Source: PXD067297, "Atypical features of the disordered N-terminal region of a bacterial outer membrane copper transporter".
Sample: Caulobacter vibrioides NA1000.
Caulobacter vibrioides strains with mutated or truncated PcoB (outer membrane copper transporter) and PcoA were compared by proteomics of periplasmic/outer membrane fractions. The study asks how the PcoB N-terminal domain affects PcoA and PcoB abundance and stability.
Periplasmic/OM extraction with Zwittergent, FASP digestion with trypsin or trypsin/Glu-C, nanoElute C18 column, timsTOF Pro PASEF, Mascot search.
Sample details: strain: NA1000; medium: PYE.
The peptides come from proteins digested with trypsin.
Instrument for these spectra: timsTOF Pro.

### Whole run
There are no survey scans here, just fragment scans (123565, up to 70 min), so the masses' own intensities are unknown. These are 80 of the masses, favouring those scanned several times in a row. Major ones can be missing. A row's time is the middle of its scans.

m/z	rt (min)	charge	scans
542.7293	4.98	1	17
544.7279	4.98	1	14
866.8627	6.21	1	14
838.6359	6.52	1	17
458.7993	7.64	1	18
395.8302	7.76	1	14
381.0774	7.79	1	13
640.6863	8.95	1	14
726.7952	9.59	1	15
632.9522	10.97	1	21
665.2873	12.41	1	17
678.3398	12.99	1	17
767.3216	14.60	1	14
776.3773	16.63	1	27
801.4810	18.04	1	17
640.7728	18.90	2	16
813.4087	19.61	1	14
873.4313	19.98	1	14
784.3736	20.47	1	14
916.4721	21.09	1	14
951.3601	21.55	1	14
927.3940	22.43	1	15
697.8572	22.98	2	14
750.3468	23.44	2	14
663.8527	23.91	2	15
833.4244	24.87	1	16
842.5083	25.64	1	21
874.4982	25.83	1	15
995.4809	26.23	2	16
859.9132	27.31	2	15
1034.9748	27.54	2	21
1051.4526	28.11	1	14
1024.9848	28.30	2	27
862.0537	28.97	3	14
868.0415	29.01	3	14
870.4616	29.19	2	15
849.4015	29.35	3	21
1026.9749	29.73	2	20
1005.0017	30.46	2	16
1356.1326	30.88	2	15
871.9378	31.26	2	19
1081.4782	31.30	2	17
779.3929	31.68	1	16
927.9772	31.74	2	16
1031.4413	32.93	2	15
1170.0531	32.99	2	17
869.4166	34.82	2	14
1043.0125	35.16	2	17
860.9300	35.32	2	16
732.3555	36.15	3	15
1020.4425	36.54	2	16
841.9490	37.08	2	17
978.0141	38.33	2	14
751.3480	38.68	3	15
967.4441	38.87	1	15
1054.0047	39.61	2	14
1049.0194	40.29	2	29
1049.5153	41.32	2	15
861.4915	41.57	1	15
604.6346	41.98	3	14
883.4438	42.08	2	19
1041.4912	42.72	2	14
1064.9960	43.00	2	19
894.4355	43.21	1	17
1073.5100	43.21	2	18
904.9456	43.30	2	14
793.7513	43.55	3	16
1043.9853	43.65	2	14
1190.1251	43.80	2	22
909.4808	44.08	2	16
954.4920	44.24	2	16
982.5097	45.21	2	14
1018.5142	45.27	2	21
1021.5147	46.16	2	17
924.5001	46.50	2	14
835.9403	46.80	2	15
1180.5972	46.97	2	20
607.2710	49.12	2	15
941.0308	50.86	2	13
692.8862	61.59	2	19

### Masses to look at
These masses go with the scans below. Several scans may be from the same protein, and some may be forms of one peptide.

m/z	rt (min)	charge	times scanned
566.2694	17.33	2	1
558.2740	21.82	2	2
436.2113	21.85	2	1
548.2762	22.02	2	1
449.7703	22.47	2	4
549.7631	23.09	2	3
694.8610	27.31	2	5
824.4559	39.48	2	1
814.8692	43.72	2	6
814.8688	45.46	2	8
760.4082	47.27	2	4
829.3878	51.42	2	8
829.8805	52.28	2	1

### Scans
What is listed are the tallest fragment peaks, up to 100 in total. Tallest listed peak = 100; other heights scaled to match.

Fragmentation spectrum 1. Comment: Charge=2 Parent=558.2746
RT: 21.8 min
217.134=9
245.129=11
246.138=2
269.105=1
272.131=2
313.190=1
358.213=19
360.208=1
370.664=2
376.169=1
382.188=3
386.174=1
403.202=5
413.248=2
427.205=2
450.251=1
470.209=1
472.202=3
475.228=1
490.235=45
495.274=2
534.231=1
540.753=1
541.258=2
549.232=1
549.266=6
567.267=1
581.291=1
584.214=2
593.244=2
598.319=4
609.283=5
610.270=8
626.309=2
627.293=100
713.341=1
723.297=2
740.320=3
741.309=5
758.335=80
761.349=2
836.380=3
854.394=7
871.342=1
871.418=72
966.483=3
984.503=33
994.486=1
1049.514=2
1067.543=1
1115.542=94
Labelled peaks: 403.202 -> y3 +NNR | 490.235 -> y4 +S | 627.293 -> y5 +H | 758.335 -> y6 +M | 871.418 -> y7 +L | 984.503 -> y8 +L | 245.129 -> b2 +ML | 358.213 -> b3 +L | 626.309 -> b5 +MH | 713.341 -> b6 +S | 272.131 -> y2-NH3 | 386.174 -> y3-NH3 | 609.283 -> y5-H2O | 610.270 -> y5-NH3 | 740.320 -> y6-H2O | 741.309 -> y6-NH3 | 370.664 -> y6-H2O^2+ | 854.394 -> y7-NH3 | 427.205 -> y7-H2O^2+ | 966.483 -> y8-H2O | 217.134 -> a2 | 598.319 -> a5 | 549.266 -> prec-H2O^2+ | 1115.542 -> prec | 269.105 -> internal MH | 382.188 -> internal LMH | 495.274 -> internal LLMH
Plausible peptides:
* MLLMHSNNR, very strong

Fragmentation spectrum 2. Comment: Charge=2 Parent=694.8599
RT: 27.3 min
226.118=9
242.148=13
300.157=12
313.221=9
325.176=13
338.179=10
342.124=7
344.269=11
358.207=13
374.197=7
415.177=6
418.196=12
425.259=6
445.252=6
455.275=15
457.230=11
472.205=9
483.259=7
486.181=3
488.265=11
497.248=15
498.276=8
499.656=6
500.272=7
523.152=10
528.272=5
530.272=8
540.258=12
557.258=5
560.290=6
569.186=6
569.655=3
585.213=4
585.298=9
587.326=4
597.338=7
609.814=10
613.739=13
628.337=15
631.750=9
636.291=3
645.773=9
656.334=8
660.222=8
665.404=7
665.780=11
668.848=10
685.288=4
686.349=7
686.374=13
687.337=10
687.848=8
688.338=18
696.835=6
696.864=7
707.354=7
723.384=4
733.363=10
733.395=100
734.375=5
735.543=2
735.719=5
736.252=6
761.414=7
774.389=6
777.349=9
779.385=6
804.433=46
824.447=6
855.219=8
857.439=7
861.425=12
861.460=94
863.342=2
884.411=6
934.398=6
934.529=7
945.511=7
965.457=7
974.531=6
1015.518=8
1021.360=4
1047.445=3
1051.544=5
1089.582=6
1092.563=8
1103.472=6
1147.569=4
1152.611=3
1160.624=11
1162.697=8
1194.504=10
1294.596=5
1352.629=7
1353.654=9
Labelled peaks: 338.179 -> y2 +YR | 733.395 -> y6 | 804.433 -> y7 +A | 861.460 -> y8 +G | 974.531 -> y9 +I | 1089.582 -> y10 +N(+0.98) | 1160.624 -> y11 +A | 300.157 -> b3 +VEA | 415.177 -> b4 +N(+0.98) | 528.272 -> b5 +I | 585.298 -> b6 +G | 656.334 -> b7 +A | 1051.544 -> b11 | 500.272 -> a5 | 686.349 -> prec-NH3^2+ | 226.118 -> internal GAP | 242.148 -> internal IGA
Plausible peptides:
* VEAN(+0.98)IGAPQVAYR, very strong

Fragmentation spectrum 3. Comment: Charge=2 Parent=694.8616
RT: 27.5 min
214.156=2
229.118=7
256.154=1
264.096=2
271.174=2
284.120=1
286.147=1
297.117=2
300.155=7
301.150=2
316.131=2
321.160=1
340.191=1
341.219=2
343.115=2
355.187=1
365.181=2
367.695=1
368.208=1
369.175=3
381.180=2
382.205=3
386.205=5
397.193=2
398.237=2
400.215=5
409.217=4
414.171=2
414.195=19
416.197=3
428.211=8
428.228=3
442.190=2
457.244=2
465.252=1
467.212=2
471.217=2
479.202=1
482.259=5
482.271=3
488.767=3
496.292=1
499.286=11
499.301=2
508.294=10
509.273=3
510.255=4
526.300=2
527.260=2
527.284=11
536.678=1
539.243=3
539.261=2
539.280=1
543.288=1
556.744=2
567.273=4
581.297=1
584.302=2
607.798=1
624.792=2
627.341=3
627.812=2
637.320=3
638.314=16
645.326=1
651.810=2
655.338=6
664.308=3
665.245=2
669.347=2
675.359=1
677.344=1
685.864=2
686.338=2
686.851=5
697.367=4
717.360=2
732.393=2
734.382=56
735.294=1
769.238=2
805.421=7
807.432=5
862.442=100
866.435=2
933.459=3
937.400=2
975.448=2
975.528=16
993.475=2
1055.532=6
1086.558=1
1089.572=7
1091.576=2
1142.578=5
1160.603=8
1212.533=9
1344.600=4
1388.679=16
The same precursor as scan 2 and at about the same time. A modification may sit on another residue here, which would move the fragments between the two sites. Recurring here: that scan's b3, y10 and y11.
Labelled peaks: 409.217 -> y3 +AYR | 508.294 -> y4 +V | 637.320 -> y5 +Q(+0.98) | 734.382 -> y6 +P | 367.695 -> y6^2+ | 805.421 -> y7 +A | 862.442 -> y8 +G | 975.528 -> y9 +I | 1089.572 -> y10 +N | 1160.603 -> y11 +A | 645.326 -> y12^2+ +E | 229.118 -> b2 +VE | 300.155 -> b3 +A | 414.195 -> b4 +N | 527.284 -> b5 +I | 584.302 -> b6 +G | 655.338 -> b7 +A | 321.160 -> y2-NH3 | 717.360 -> y6-NH3 | 509.273 -> b5-H2O | 510.255 -> b5-NH3 | 567.273 -> b6-NH3 | 638.314 -> b7-NH3 | 386.205 -> a4 | 499.286 -> a5 | 627.341 -> a7 | 685.864 -> prec-H2O^2+ | 686.338 -> prec-NH3^2+ | 428.211 -> internal EANI
Plausible peptides:
* VEANIGAPQ(+0.98)VAYR, strong

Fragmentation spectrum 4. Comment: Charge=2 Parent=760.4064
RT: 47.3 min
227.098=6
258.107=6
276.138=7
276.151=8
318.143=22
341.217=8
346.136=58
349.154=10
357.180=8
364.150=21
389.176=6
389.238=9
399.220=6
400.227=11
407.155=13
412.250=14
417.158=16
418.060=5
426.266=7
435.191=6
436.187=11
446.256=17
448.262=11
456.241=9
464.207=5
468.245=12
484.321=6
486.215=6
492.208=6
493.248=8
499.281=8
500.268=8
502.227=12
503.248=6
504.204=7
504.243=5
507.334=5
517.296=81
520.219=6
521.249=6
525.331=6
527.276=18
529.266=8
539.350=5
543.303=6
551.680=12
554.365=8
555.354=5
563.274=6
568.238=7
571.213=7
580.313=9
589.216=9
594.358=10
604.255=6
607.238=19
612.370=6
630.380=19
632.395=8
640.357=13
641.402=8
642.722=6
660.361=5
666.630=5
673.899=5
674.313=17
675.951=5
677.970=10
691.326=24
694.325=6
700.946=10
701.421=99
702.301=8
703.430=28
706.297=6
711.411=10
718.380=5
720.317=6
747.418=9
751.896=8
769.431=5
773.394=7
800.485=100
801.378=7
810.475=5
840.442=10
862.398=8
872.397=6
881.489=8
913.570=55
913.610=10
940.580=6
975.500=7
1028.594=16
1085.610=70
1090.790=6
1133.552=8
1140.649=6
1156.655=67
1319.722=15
Labelled peaks: 276.151 -> y2 +KE | 389.238 -> y3 +L | 446.256 -> y4 +G | 517.296 -> y5 +A | 630.380 -> y6 +L | 701.421 -> y7 +A | 800.485 -> y8 +V | 913.570 -> y9 +I | 1028.594 -> y10 +D | 1085.610 -> y11 +G | 1156.655 -> y12 +A | 1319.722 -> y13 +Y | 660.361 -> y13^2+ | 364.150 -> b3 +EAY | 435.191 -> b4 +A | 492.208 -> b5 +G | 607.238 -> b6 +D | 720.317 -> b7 +I | 499.281 -> y5-H2O | 500.268 -> y5-NH3 | 612.370 -> y6-H2O | 346.136 -> b3-H2O | 702.301 -> b7-H2O | 801.378 -> b8-H2O | 751.896 -> prec-NH3^2+ | 399.220 -> internal DIVA | 407.155 -> internal YAGD
Plausible peptides:
* EAYAGDIVALAGLKE, very strong

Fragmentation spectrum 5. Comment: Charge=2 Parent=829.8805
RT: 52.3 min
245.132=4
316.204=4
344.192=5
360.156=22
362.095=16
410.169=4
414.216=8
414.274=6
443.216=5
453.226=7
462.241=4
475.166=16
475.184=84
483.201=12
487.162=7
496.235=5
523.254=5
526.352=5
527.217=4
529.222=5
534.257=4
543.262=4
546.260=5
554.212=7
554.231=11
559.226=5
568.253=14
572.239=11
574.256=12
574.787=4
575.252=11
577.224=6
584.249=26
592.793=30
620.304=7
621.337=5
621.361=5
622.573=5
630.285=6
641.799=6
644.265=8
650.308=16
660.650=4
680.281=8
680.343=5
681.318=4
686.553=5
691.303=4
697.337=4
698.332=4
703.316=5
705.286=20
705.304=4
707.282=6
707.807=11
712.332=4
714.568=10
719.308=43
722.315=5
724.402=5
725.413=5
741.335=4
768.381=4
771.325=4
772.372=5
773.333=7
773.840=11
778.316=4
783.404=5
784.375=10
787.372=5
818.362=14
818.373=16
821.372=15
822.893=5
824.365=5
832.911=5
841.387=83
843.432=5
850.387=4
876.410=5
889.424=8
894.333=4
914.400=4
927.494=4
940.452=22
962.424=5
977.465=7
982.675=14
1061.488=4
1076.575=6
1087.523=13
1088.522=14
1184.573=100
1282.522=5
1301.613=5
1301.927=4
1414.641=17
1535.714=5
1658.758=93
Labelled peaks: -
Plausible peptides: no reliable match

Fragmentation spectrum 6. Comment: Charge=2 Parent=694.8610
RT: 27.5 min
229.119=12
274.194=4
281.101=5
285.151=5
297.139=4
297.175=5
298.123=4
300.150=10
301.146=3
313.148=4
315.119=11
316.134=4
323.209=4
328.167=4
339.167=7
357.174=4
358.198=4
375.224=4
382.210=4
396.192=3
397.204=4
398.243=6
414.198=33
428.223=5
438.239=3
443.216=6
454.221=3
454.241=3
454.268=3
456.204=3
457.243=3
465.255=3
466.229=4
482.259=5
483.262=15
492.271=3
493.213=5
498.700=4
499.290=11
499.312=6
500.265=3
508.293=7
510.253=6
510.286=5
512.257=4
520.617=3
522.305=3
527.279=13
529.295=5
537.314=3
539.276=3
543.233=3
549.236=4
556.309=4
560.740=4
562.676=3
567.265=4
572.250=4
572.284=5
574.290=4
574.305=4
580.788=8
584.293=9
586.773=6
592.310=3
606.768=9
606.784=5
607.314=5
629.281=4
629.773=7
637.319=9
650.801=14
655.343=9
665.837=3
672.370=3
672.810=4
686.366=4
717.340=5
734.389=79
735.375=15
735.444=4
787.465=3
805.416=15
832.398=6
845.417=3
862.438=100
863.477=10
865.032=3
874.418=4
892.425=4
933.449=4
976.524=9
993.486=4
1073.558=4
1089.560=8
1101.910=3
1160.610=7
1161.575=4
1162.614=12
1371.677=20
Same precursor as scan 3 and at about the same time. Recurring here: that scan's b7, y4, y5, y6, y7, y8, y10 and y11.
Labelled peaks: 508.293 -> y4 | 637.319 -> y5 +Q(+0.98) | 734.389 -> y6 +P | 805.416 -> y7 +A | 862.438 -> y8 +G | 1089.560 -> y10 +NI | 1160.610 -> y11 +A | 229.119 -> b2 +VE | 300.150 -> b3 +A | 414.198 -> b4 +N | 527.279 -> b5 +I | 584.293 -> b6 +G | 655.343 -> b7 +A | 845.417 -> y8-NH3 | 572.284 -> y11-NH3^2+ | 396.192 -> b4-H2O | 510.253 -> b5-NH3 | 735.375 -> b8-NH3 | 556.309 -> a6 | 397.204 -> internal APQ(+0.98)V
Plausible peptides:
* VEANIGAPQ(+0.98)VAYR, strong

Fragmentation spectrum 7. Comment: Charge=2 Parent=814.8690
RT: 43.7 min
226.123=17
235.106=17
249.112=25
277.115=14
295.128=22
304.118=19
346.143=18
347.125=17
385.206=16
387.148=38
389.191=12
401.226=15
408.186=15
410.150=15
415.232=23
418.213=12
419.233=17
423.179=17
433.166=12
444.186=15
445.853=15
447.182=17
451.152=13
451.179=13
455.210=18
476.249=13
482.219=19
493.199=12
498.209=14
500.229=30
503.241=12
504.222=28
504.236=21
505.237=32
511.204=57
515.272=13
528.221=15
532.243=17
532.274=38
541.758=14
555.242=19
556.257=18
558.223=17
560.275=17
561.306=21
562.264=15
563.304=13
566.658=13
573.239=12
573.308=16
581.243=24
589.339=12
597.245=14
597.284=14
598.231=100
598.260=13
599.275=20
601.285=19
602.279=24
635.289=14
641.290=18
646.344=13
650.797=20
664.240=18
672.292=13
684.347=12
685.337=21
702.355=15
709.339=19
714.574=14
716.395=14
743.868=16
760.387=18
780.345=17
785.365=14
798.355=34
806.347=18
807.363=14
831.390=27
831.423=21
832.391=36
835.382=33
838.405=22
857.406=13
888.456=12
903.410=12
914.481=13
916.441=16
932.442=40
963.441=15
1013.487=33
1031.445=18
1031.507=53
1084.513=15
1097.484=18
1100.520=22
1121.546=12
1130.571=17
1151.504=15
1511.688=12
Labelled peaks: 295.128 -> y2 +FE | 410.150 -> y3 +D | 511.204 -> y4 +T | 598.231 -> y5 +S | 798.355 -> y7 +TV | 385.206 -> b4 | 500.229 -> b5 +D | 597.284 -> b6 +P | 831.390 -> b8 +SF | 932.442 -> b9 +T | 1031.507 -> b10 +V | 277.115 -> y2-H2O | 493.199 -> y4-H2O | 780.345 -> y7-H2O | 482.219 -> b5-H2O | 1013.487 -> b10-H2O | 1100.520 -> b11-H2O | 806.347 -> prec-NH3^2+ | 387.148 -> internal AAED | 451.179 -> internal STDF | 532.274 -> internal PSFTV
Plausible peptides:
* LAAEDPSFTVSTDFE, very strong

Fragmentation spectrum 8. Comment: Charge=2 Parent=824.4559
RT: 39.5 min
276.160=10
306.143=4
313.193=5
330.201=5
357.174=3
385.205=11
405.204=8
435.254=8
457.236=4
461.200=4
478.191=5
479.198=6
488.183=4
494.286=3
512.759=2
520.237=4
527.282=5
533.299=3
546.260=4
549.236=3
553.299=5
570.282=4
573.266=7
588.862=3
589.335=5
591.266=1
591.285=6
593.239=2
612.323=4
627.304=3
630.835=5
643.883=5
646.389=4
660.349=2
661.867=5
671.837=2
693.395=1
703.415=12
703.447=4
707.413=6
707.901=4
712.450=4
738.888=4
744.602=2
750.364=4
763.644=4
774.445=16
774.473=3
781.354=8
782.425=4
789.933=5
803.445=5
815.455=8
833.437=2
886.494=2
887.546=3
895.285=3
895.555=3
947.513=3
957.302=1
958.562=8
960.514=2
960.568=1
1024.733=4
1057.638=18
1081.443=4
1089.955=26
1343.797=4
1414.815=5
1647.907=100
Labelled peaks: 405.204 -> y3 +ETR | 533.299 -> y4 +K | 646.389 -> y5 +L | 703.415 -> y6 +G | 774.445 -> y7 +A | 887.546 -> y8 +L | 958.562 -> y9 +A | 1057.638 -> y10 +V | 707.413 -> y14^2+ | 306.143 -> b3 +AYA | 478.191 -> b5 +GD | 591.285 -> b6 +I | 573.266 -> b6-H2O | 815.455 -> prec-H2O^2+ | 1647.907 -> prec | 357.174 -> internal AGDI | 385.205 -> internal GDIV
Plausible peptides:
* AYAGDIVALAGLKETR, very strong

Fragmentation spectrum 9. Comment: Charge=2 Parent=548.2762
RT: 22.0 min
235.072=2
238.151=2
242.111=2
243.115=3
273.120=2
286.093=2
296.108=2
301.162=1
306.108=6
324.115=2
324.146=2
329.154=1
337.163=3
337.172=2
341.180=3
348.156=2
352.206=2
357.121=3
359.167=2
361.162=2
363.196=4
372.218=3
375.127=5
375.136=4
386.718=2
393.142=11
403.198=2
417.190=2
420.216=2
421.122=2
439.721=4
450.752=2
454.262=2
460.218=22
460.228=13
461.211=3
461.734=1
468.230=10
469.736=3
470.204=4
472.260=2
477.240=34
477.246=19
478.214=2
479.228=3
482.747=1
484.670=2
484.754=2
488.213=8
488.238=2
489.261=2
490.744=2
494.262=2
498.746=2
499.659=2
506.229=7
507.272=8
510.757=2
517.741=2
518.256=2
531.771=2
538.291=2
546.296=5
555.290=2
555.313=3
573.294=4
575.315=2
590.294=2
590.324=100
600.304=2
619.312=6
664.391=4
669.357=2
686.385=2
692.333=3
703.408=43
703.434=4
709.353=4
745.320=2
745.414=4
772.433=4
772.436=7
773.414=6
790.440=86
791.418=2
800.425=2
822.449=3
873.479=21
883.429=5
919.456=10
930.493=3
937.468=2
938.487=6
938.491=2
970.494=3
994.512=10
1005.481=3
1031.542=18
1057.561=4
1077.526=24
Labelled peaks: 363.196 -> y3 +STR | 477.240 -> y4 +N | 590.324 -> y5 +L | 703.408 -> y6 +L | 352.206 -> y6^2+ | 790.440 -> y7 +S | 937.468 -> y8 +M(+15.99) | 994.512 -> y9 +G | 306.108 -> b3 +TGM(+15.99) | 393.142 -> b4 +S | 506.229 -> b5 +L | 619.312 -> b6 +L | 460.218 -> y4-NH3 | 573.294 -> y5-NH3 | 686.385 -> y6-NH3 | 772.433 -> y7-H2O | 773.414 -> y7-NH3 | 386.718 -> y7-H2O^2+ | 873.479 -> y8-CH4SO | 919.456 -> y8-H2O | 460.228 -> y8-H2O^2+ | 930.493 -> y9-CH4SO | 242.111 -> b3-CH4SO | 375.136 -> b4-H2O | 488.213 -> b5-H2O | 555.313 -> b6-CH4SO | 669.357 -> b7-CH4SO | 235.072 -> internal M(+15.99)S | 348.156 -> internal M(+15.99)SL
Plausible peptides:
* TGM(+15.99)SLLNSTR, very strong

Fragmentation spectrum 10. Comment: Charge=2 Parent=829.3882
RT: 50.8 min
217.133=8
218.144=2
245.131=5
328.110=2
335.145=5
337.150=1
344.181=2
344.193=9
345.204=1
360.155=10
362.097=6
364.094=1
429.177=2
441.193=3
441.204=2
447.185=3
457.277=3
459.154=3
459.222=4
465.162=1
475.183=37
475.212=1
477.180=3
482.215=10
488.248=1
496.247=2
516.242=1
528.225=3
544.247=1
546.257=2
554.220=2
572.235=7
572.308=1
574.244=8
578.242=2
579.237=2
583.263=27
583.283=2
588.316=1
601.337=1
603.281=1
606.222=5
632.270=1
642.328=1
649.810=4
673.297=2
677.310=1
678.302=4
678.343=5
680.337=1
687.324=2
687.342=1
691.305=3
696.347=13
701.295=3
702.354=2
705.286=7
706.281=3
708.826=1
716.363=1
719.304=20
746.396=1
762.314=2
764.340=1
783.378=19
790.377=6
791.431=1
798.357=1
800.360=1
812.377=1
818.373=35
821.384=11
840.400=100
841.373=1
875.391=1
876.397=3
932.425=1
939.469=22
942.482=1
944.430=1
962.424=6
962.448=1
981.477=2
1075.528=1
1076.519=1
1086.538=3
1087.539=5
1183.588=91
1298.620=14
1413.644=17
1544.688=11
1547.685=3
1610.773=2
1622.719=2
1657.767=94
Labelled peaks: 335.145 -> y2 +C(+57.02)R | 482.215 -> y3 +F | 583.263 -> y4 +T | 696.347 -> y5 +L | 783.378 -> y6 +S | 840.400 -> y7 +G | 939.469 -> y8 +V | 1086.538 -> y9 +F | 1183.588 -> y10 +P | 1298.620 -> y11 +D | 649.810 -> y11^2+ | 1413.644 -> y12 +D | 1544.688 -> y13 +M | 245.131 -> b2 +IM | 360.155 -> b3 +D | 475.183 -> b4 +D | 572.235 -> b5 +P | 719.304 -> b6 +F | 818.373 -> b7 +V | 875.391 -> b8 +G | 962.424 -> b9 +S | 678.343 -> y5-H2O | 764.340 -> y13-NH3^2+ | 554.220 -> b5-H2O | 701.295 -> b6-H2O | 800.360 -> b7-H2O | 217.133 -> a2 | 691.305 -> a6 | 790.377 -> a7 | 1657.767 -> prec | 328.110 -> internal DDP | 344.193 -> internal PFV | 362.097 -> internal MDD | 459.154 -> internal MDDP | 459.222 -> internal DPFV | 488.248 -> internal PFVGS
Plausible peptides:
* IMDDPFVGSLTFC(+57.02)R, very strong

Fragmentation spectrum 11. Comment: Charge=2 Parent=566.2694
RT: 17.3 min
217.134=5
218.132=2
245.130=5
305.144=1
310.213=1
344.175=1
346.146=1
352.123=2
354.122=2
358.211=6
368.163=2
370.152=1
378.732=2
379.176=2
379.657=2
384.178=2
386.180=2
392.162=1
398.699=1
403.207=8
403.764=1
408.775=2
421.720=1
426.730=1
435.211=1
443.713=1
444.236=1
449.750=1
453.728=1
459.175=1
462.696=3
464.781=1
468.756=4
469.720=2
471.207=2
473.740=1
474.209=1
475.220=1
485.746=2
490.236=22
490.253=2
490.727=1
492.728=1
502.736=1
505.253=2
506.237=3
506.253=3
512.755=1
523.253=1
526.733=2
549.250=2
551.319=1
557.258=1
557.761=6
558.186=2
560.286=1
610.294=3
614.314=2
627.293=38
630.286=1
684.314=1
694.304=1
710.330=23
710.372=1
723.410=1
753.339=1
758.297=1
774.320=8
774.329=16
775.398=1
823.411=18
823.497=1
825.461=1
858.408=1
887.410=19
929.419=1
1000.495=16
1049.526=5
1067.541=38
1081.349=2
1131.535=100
Compared with scan 1, this peptide measures about 15.99 Da heavier. Recurring here: scan 1's b2, b3, y3, y4 and y5. Moved by the same mass: that scan's y6 to 774.329, y7 to 887.410, y8 to 1000.495.
Labelled peaks: 403.207 -> y3 +NNR | 490.236 -> y4 +S | 627.293 -> y5 +H | 774.329 -> y6 +M(+15.99) | 887.410 -> y7 +L | 1000.495 -> y8 +L | 245.130 -> b2 +ML | 358.211 -> b3 +L | 505.253 -> b4 +M(+15.99) | 386.180 -> y3-NH3 | 305.144 -> y5-H2O^2+ | 710.330 -> y6-CH4SO | 823.411 -> y7-CH4SO | 217.134 -> a2 | 557.258 -> prec-H2O^2+ | 557.761 -> prec-NH3^2+ | 1131.535 -> prec
Plausible peptides:
* MLLM(+15.99)HSNNR, very strong

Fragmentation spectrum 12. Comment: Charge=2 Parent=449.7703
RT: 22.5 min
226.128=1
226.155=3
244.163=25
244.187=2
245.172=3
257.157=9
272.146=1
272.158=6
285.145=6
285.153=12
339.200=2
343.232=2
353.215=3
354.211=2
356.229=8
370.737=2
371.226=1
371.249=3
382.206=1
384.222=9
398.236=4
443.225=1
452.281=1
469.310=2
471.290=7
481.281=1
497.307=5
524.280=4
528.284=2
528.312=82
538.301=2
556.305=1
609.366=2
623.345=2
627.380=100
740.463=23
Labelled peaks: 244.163 -> y2 +PK | 343.232 -> y3 +V | 471.290 -> y5 +GA | 528.312 -> y6 +G | 627.380 -> y7 +V | 740.463 -> y8 +I | 370.737 -> y8^2+ | 272.158 -> b3 +SAI | 371.226 -> b4 +V | 556.305 -> b7 +GGA | 226.155 -> y2-H2O | 353.215 -> b4-H2O | 538.301 -> b7-H2O | 285.153 -> internal VGGA
Plausible peptides:
* SAIVGGAVPK, very strong

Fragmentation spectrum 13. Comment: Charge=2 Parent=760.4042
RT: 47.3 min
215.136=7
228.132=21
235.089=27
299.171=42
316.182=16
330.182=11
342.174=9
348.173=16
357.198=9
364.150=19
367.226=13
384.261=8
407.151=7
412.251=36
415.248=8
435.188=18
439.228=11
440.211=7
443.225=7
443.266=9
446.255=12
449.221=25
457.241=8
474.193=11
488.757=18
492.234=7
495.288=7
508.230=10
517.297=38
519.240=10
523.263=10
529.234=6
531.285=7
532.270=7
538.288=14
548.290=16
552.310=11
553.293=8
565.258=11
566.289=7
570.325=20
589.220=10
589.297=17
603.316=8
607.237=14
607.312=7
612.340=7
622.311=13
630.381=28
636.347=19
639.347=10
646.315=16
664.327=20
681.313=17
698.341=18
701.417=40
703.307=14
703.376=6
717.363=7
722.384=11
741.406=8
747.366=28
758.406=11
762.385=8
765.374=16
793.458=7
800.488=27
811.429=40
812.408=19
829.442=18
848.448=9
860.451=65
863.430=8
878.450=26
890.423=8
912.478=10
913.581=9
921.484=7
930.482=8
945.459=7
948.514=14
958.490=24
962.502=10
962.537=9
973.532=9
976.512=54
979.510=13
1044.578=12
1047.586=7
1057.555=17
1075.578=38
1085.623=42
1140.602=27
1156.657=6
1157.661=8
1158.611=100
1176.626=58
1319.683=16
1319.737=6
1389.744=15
Same precursor as scan 4 and at about the same time. The peaks in common include scan 4's y5, y6, y7, y8, y9, y11, y12 and y13.
Labelled peaks: 446.255 -> y4 | 517.297 -> y5 +A | 630.381 -> y6 +L | 701.417 -> y7 +A | 800.488 -> y8 +V | 913.581 -> y9 +I | 1085.623 -> y11 +GD | 1156.657 -> y12 +A | 1319.737 -> y13 +Y | 364.150 -> b3 +EAY | 435.188 -> b4 +A | 607.237 -> b6 +GD | 890.423 -> b9 +IVA | 570.325 -> y12-NH3^2+ | 474.193 -> b5-H2O | 589.220 -> b6-H2O | 1157.661 -> y12 M+1
Plausible peptides:
* EAYAGDIVALAGLKE, very strong

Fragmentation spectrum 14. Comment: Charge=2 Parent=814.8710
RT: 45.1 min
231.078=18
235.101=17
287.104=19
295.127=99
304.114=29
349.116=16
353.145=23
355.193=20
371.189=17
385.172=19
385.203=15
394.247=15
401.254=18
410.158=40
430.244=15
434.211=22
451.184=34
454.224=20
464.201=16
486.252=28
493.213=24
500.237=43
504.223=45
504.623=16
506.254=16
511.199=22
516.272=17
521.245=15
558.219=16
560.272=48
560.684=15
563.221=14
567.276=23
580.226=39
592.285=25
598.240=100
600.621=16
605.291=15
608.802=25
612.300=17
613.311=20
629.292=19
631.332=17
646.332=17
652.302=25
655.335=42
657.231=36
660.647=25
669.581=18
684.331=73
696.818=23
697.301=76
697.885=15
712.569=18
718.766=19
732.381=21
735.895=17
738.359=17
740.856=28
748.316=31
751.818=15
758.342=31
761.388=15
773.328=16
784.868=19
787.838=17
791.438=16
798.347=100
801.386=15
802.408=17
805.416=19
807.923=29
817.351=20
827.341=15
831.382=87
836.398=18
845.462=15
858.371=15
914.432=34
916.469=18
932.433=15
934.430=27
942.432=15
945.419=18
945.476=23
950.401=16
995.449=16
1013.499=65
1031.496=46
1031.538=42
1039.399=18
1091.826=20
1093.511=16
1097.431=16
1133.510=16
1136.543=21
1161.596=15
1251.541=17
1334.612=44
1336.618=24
Same precursor as scan 7. Recurring here: that scan's b8, b9, b10, y2, y3, y4, y5 and y7.
Labelled peaks: 295.127 -> y2 +FE | 410.158 -> y3 +D | 511.199 -> y4 +T | 598.240 -> y5 +S | 697.301 -> y6 +V | 798.347 -> y7 +T | 945.419 -> y8 +F | 385.203 -> b4 | 500.237 -> b5 +D | 684.331 -> b7 +PS | 831.382 -> b8 +F | 932.433 -> b9 +T | 1031.496 -> b10 +V | 1334.612 -> b13 +STD | 580.226 -> y5-H2O | 914.432 -> b9-H2O | 1013.499 -> b10-H2O | 304.114 -> internal STD | 451.184 -> internal STDF
Plausible peptides:
* LAAEDPSFTVSTDFE, very strong

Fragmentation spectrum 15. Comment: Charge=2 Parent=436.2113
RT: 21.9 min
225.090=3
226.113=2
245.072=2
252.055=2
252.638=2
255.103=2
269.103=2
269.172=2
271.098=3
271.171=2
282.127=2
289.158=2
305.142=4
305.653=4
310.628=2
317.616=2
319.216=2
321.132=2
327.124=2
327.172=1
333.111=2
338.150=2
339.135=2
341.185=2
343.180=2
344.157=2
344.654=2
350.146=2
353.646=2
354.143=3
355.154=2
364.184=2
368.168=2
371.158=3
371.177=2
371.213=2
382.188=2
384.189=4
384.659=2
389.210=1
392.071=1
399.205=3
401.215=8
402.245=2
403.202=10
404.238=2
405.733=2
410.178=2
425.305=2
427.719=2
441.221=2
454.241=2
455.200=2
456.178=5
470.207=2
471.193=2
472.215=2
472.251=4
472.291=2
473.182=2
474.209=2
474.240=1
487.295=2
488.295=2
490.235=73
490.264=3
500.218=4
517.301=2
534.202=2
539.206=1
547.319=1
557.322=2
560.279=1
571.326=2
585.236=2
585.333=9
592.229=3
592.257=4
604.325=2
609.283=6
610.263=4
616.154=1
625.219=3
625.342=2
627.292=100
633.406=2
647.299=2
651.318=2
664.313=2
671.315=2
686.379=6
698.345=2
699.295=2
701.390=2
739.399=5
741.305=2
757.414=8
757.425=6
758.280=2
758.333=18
Relative to scan 1, the neutral mass is about 244.13 Da lighter. The peaks in common include that scan's y3, y4, y5 and y6. Shifted by that mass: that scan's b5 to 382.188 (b3 here).
Labelled peaks: 289.158 -> y2 +NR | 403.202 -> y3 +N | 490.235 -> y4 +S | 627.292 -> y5 +H | 758.333 -> y6 +M | 382.188 -> b3 +LMH | 609.283 -> y5-H2O | 610.263 -> y5-NH3 | 305.142 -> y5-H2O^2+ | 741.305 -> y6-NH3 | 371.158 -> y6-NH3^2+ | 269.103 -> internal MH
Plausible peptides:
* LMHSNNR, very strong

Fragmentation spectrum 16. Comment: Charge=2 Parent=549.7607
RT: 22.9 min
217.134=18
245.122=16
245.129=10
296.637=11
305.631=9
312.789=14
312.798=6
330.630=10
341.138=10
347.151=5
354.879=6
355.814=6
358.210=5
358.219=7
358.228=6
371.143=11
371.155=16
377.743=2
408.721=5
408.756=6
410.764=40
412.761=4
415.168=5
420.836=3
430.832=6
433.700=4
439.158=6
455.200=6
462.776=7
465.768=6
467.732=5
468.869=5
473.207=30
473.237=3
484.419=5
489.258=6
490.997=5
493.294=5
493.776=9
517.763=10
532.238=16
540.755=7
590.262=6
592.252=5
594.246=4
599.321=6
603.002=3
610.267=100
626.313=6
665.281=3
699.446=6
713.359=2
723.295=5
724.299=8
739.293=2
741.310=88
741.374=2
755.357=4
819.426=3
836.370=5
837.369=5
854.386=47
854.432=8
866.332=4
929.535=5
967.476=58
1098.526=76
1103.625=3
Labelled peaks: 473.207 -> y4 | 610.267 -> y5 +H | 741.310 -> y6 +M | 371.155 -> y6^2+ | 854.386 -> y7 +L | 967.476 -> y8 +L | 245.129 -> b2 +ML | 358.219 -> b3 +L | 489.258 -> b4 +M | 626.313 -> b5 +H | 713.359 -> b6 +S | 455.200 -> y4-H2O | 592.252 -> y5-H2O | 296.637 -> y5-H2O^2+ | 723.295 -> y6-H2O | 836.370 -> y7-H2O | 837.369 -> y7-NH3 | 217.134 -> a2 | 540.755 -> prec-H2O^2+
Plausible peptides:
* MLLMHSN(-17.03)NR, very weak
* MLLMHSNN(-17.03)R, very weak
Same sequence; the site is what is uncertain.

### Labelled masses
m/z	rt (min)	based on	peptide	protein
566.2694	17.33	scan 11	MLLM(+15.99)HSNNR	fusA
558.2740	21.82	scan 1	MLLMHSNNR	fusA
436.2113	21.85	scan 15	LMHSNNR	fusA
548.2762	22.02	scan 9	TGM(+15.99)SLLNSTR	fusA
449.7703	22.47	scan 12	SAIVGGAVPK	fusA
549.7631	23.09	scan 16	MLLMHSN(-17.03)NR (only a guess)	fusA, if the peptide is right
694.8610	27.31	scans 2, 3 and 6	VEAN(+0.98)IGAPQVAYR	fusA
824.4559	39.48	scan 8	AYAGDIVALAGLKETR	fusA
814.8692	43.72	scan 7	LAAEDPSFTVSTDFE	fusA
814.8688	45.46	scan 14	LAAEDPSFTVSTDFE	fusA
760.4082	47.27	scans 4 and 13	EAYAGDIVALAGLKE	fusA
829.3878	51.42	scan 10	IMDDPFVGSLTFC(+57.02)R	fusA
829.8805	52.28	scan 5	no label	-

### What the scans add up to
- Scans 1, 2, 3, 4, 6, 7, 8, 9, 10, 11, 12, 13, 14 and 15: 9 peptides of Elongation factor G (fusA, B8H414). These scans cover residues 316-329, 337-346, 355-363, 368-384, 431-445, 472-484 and 527-536 of its 692 residues. Scan 16 may belong here too.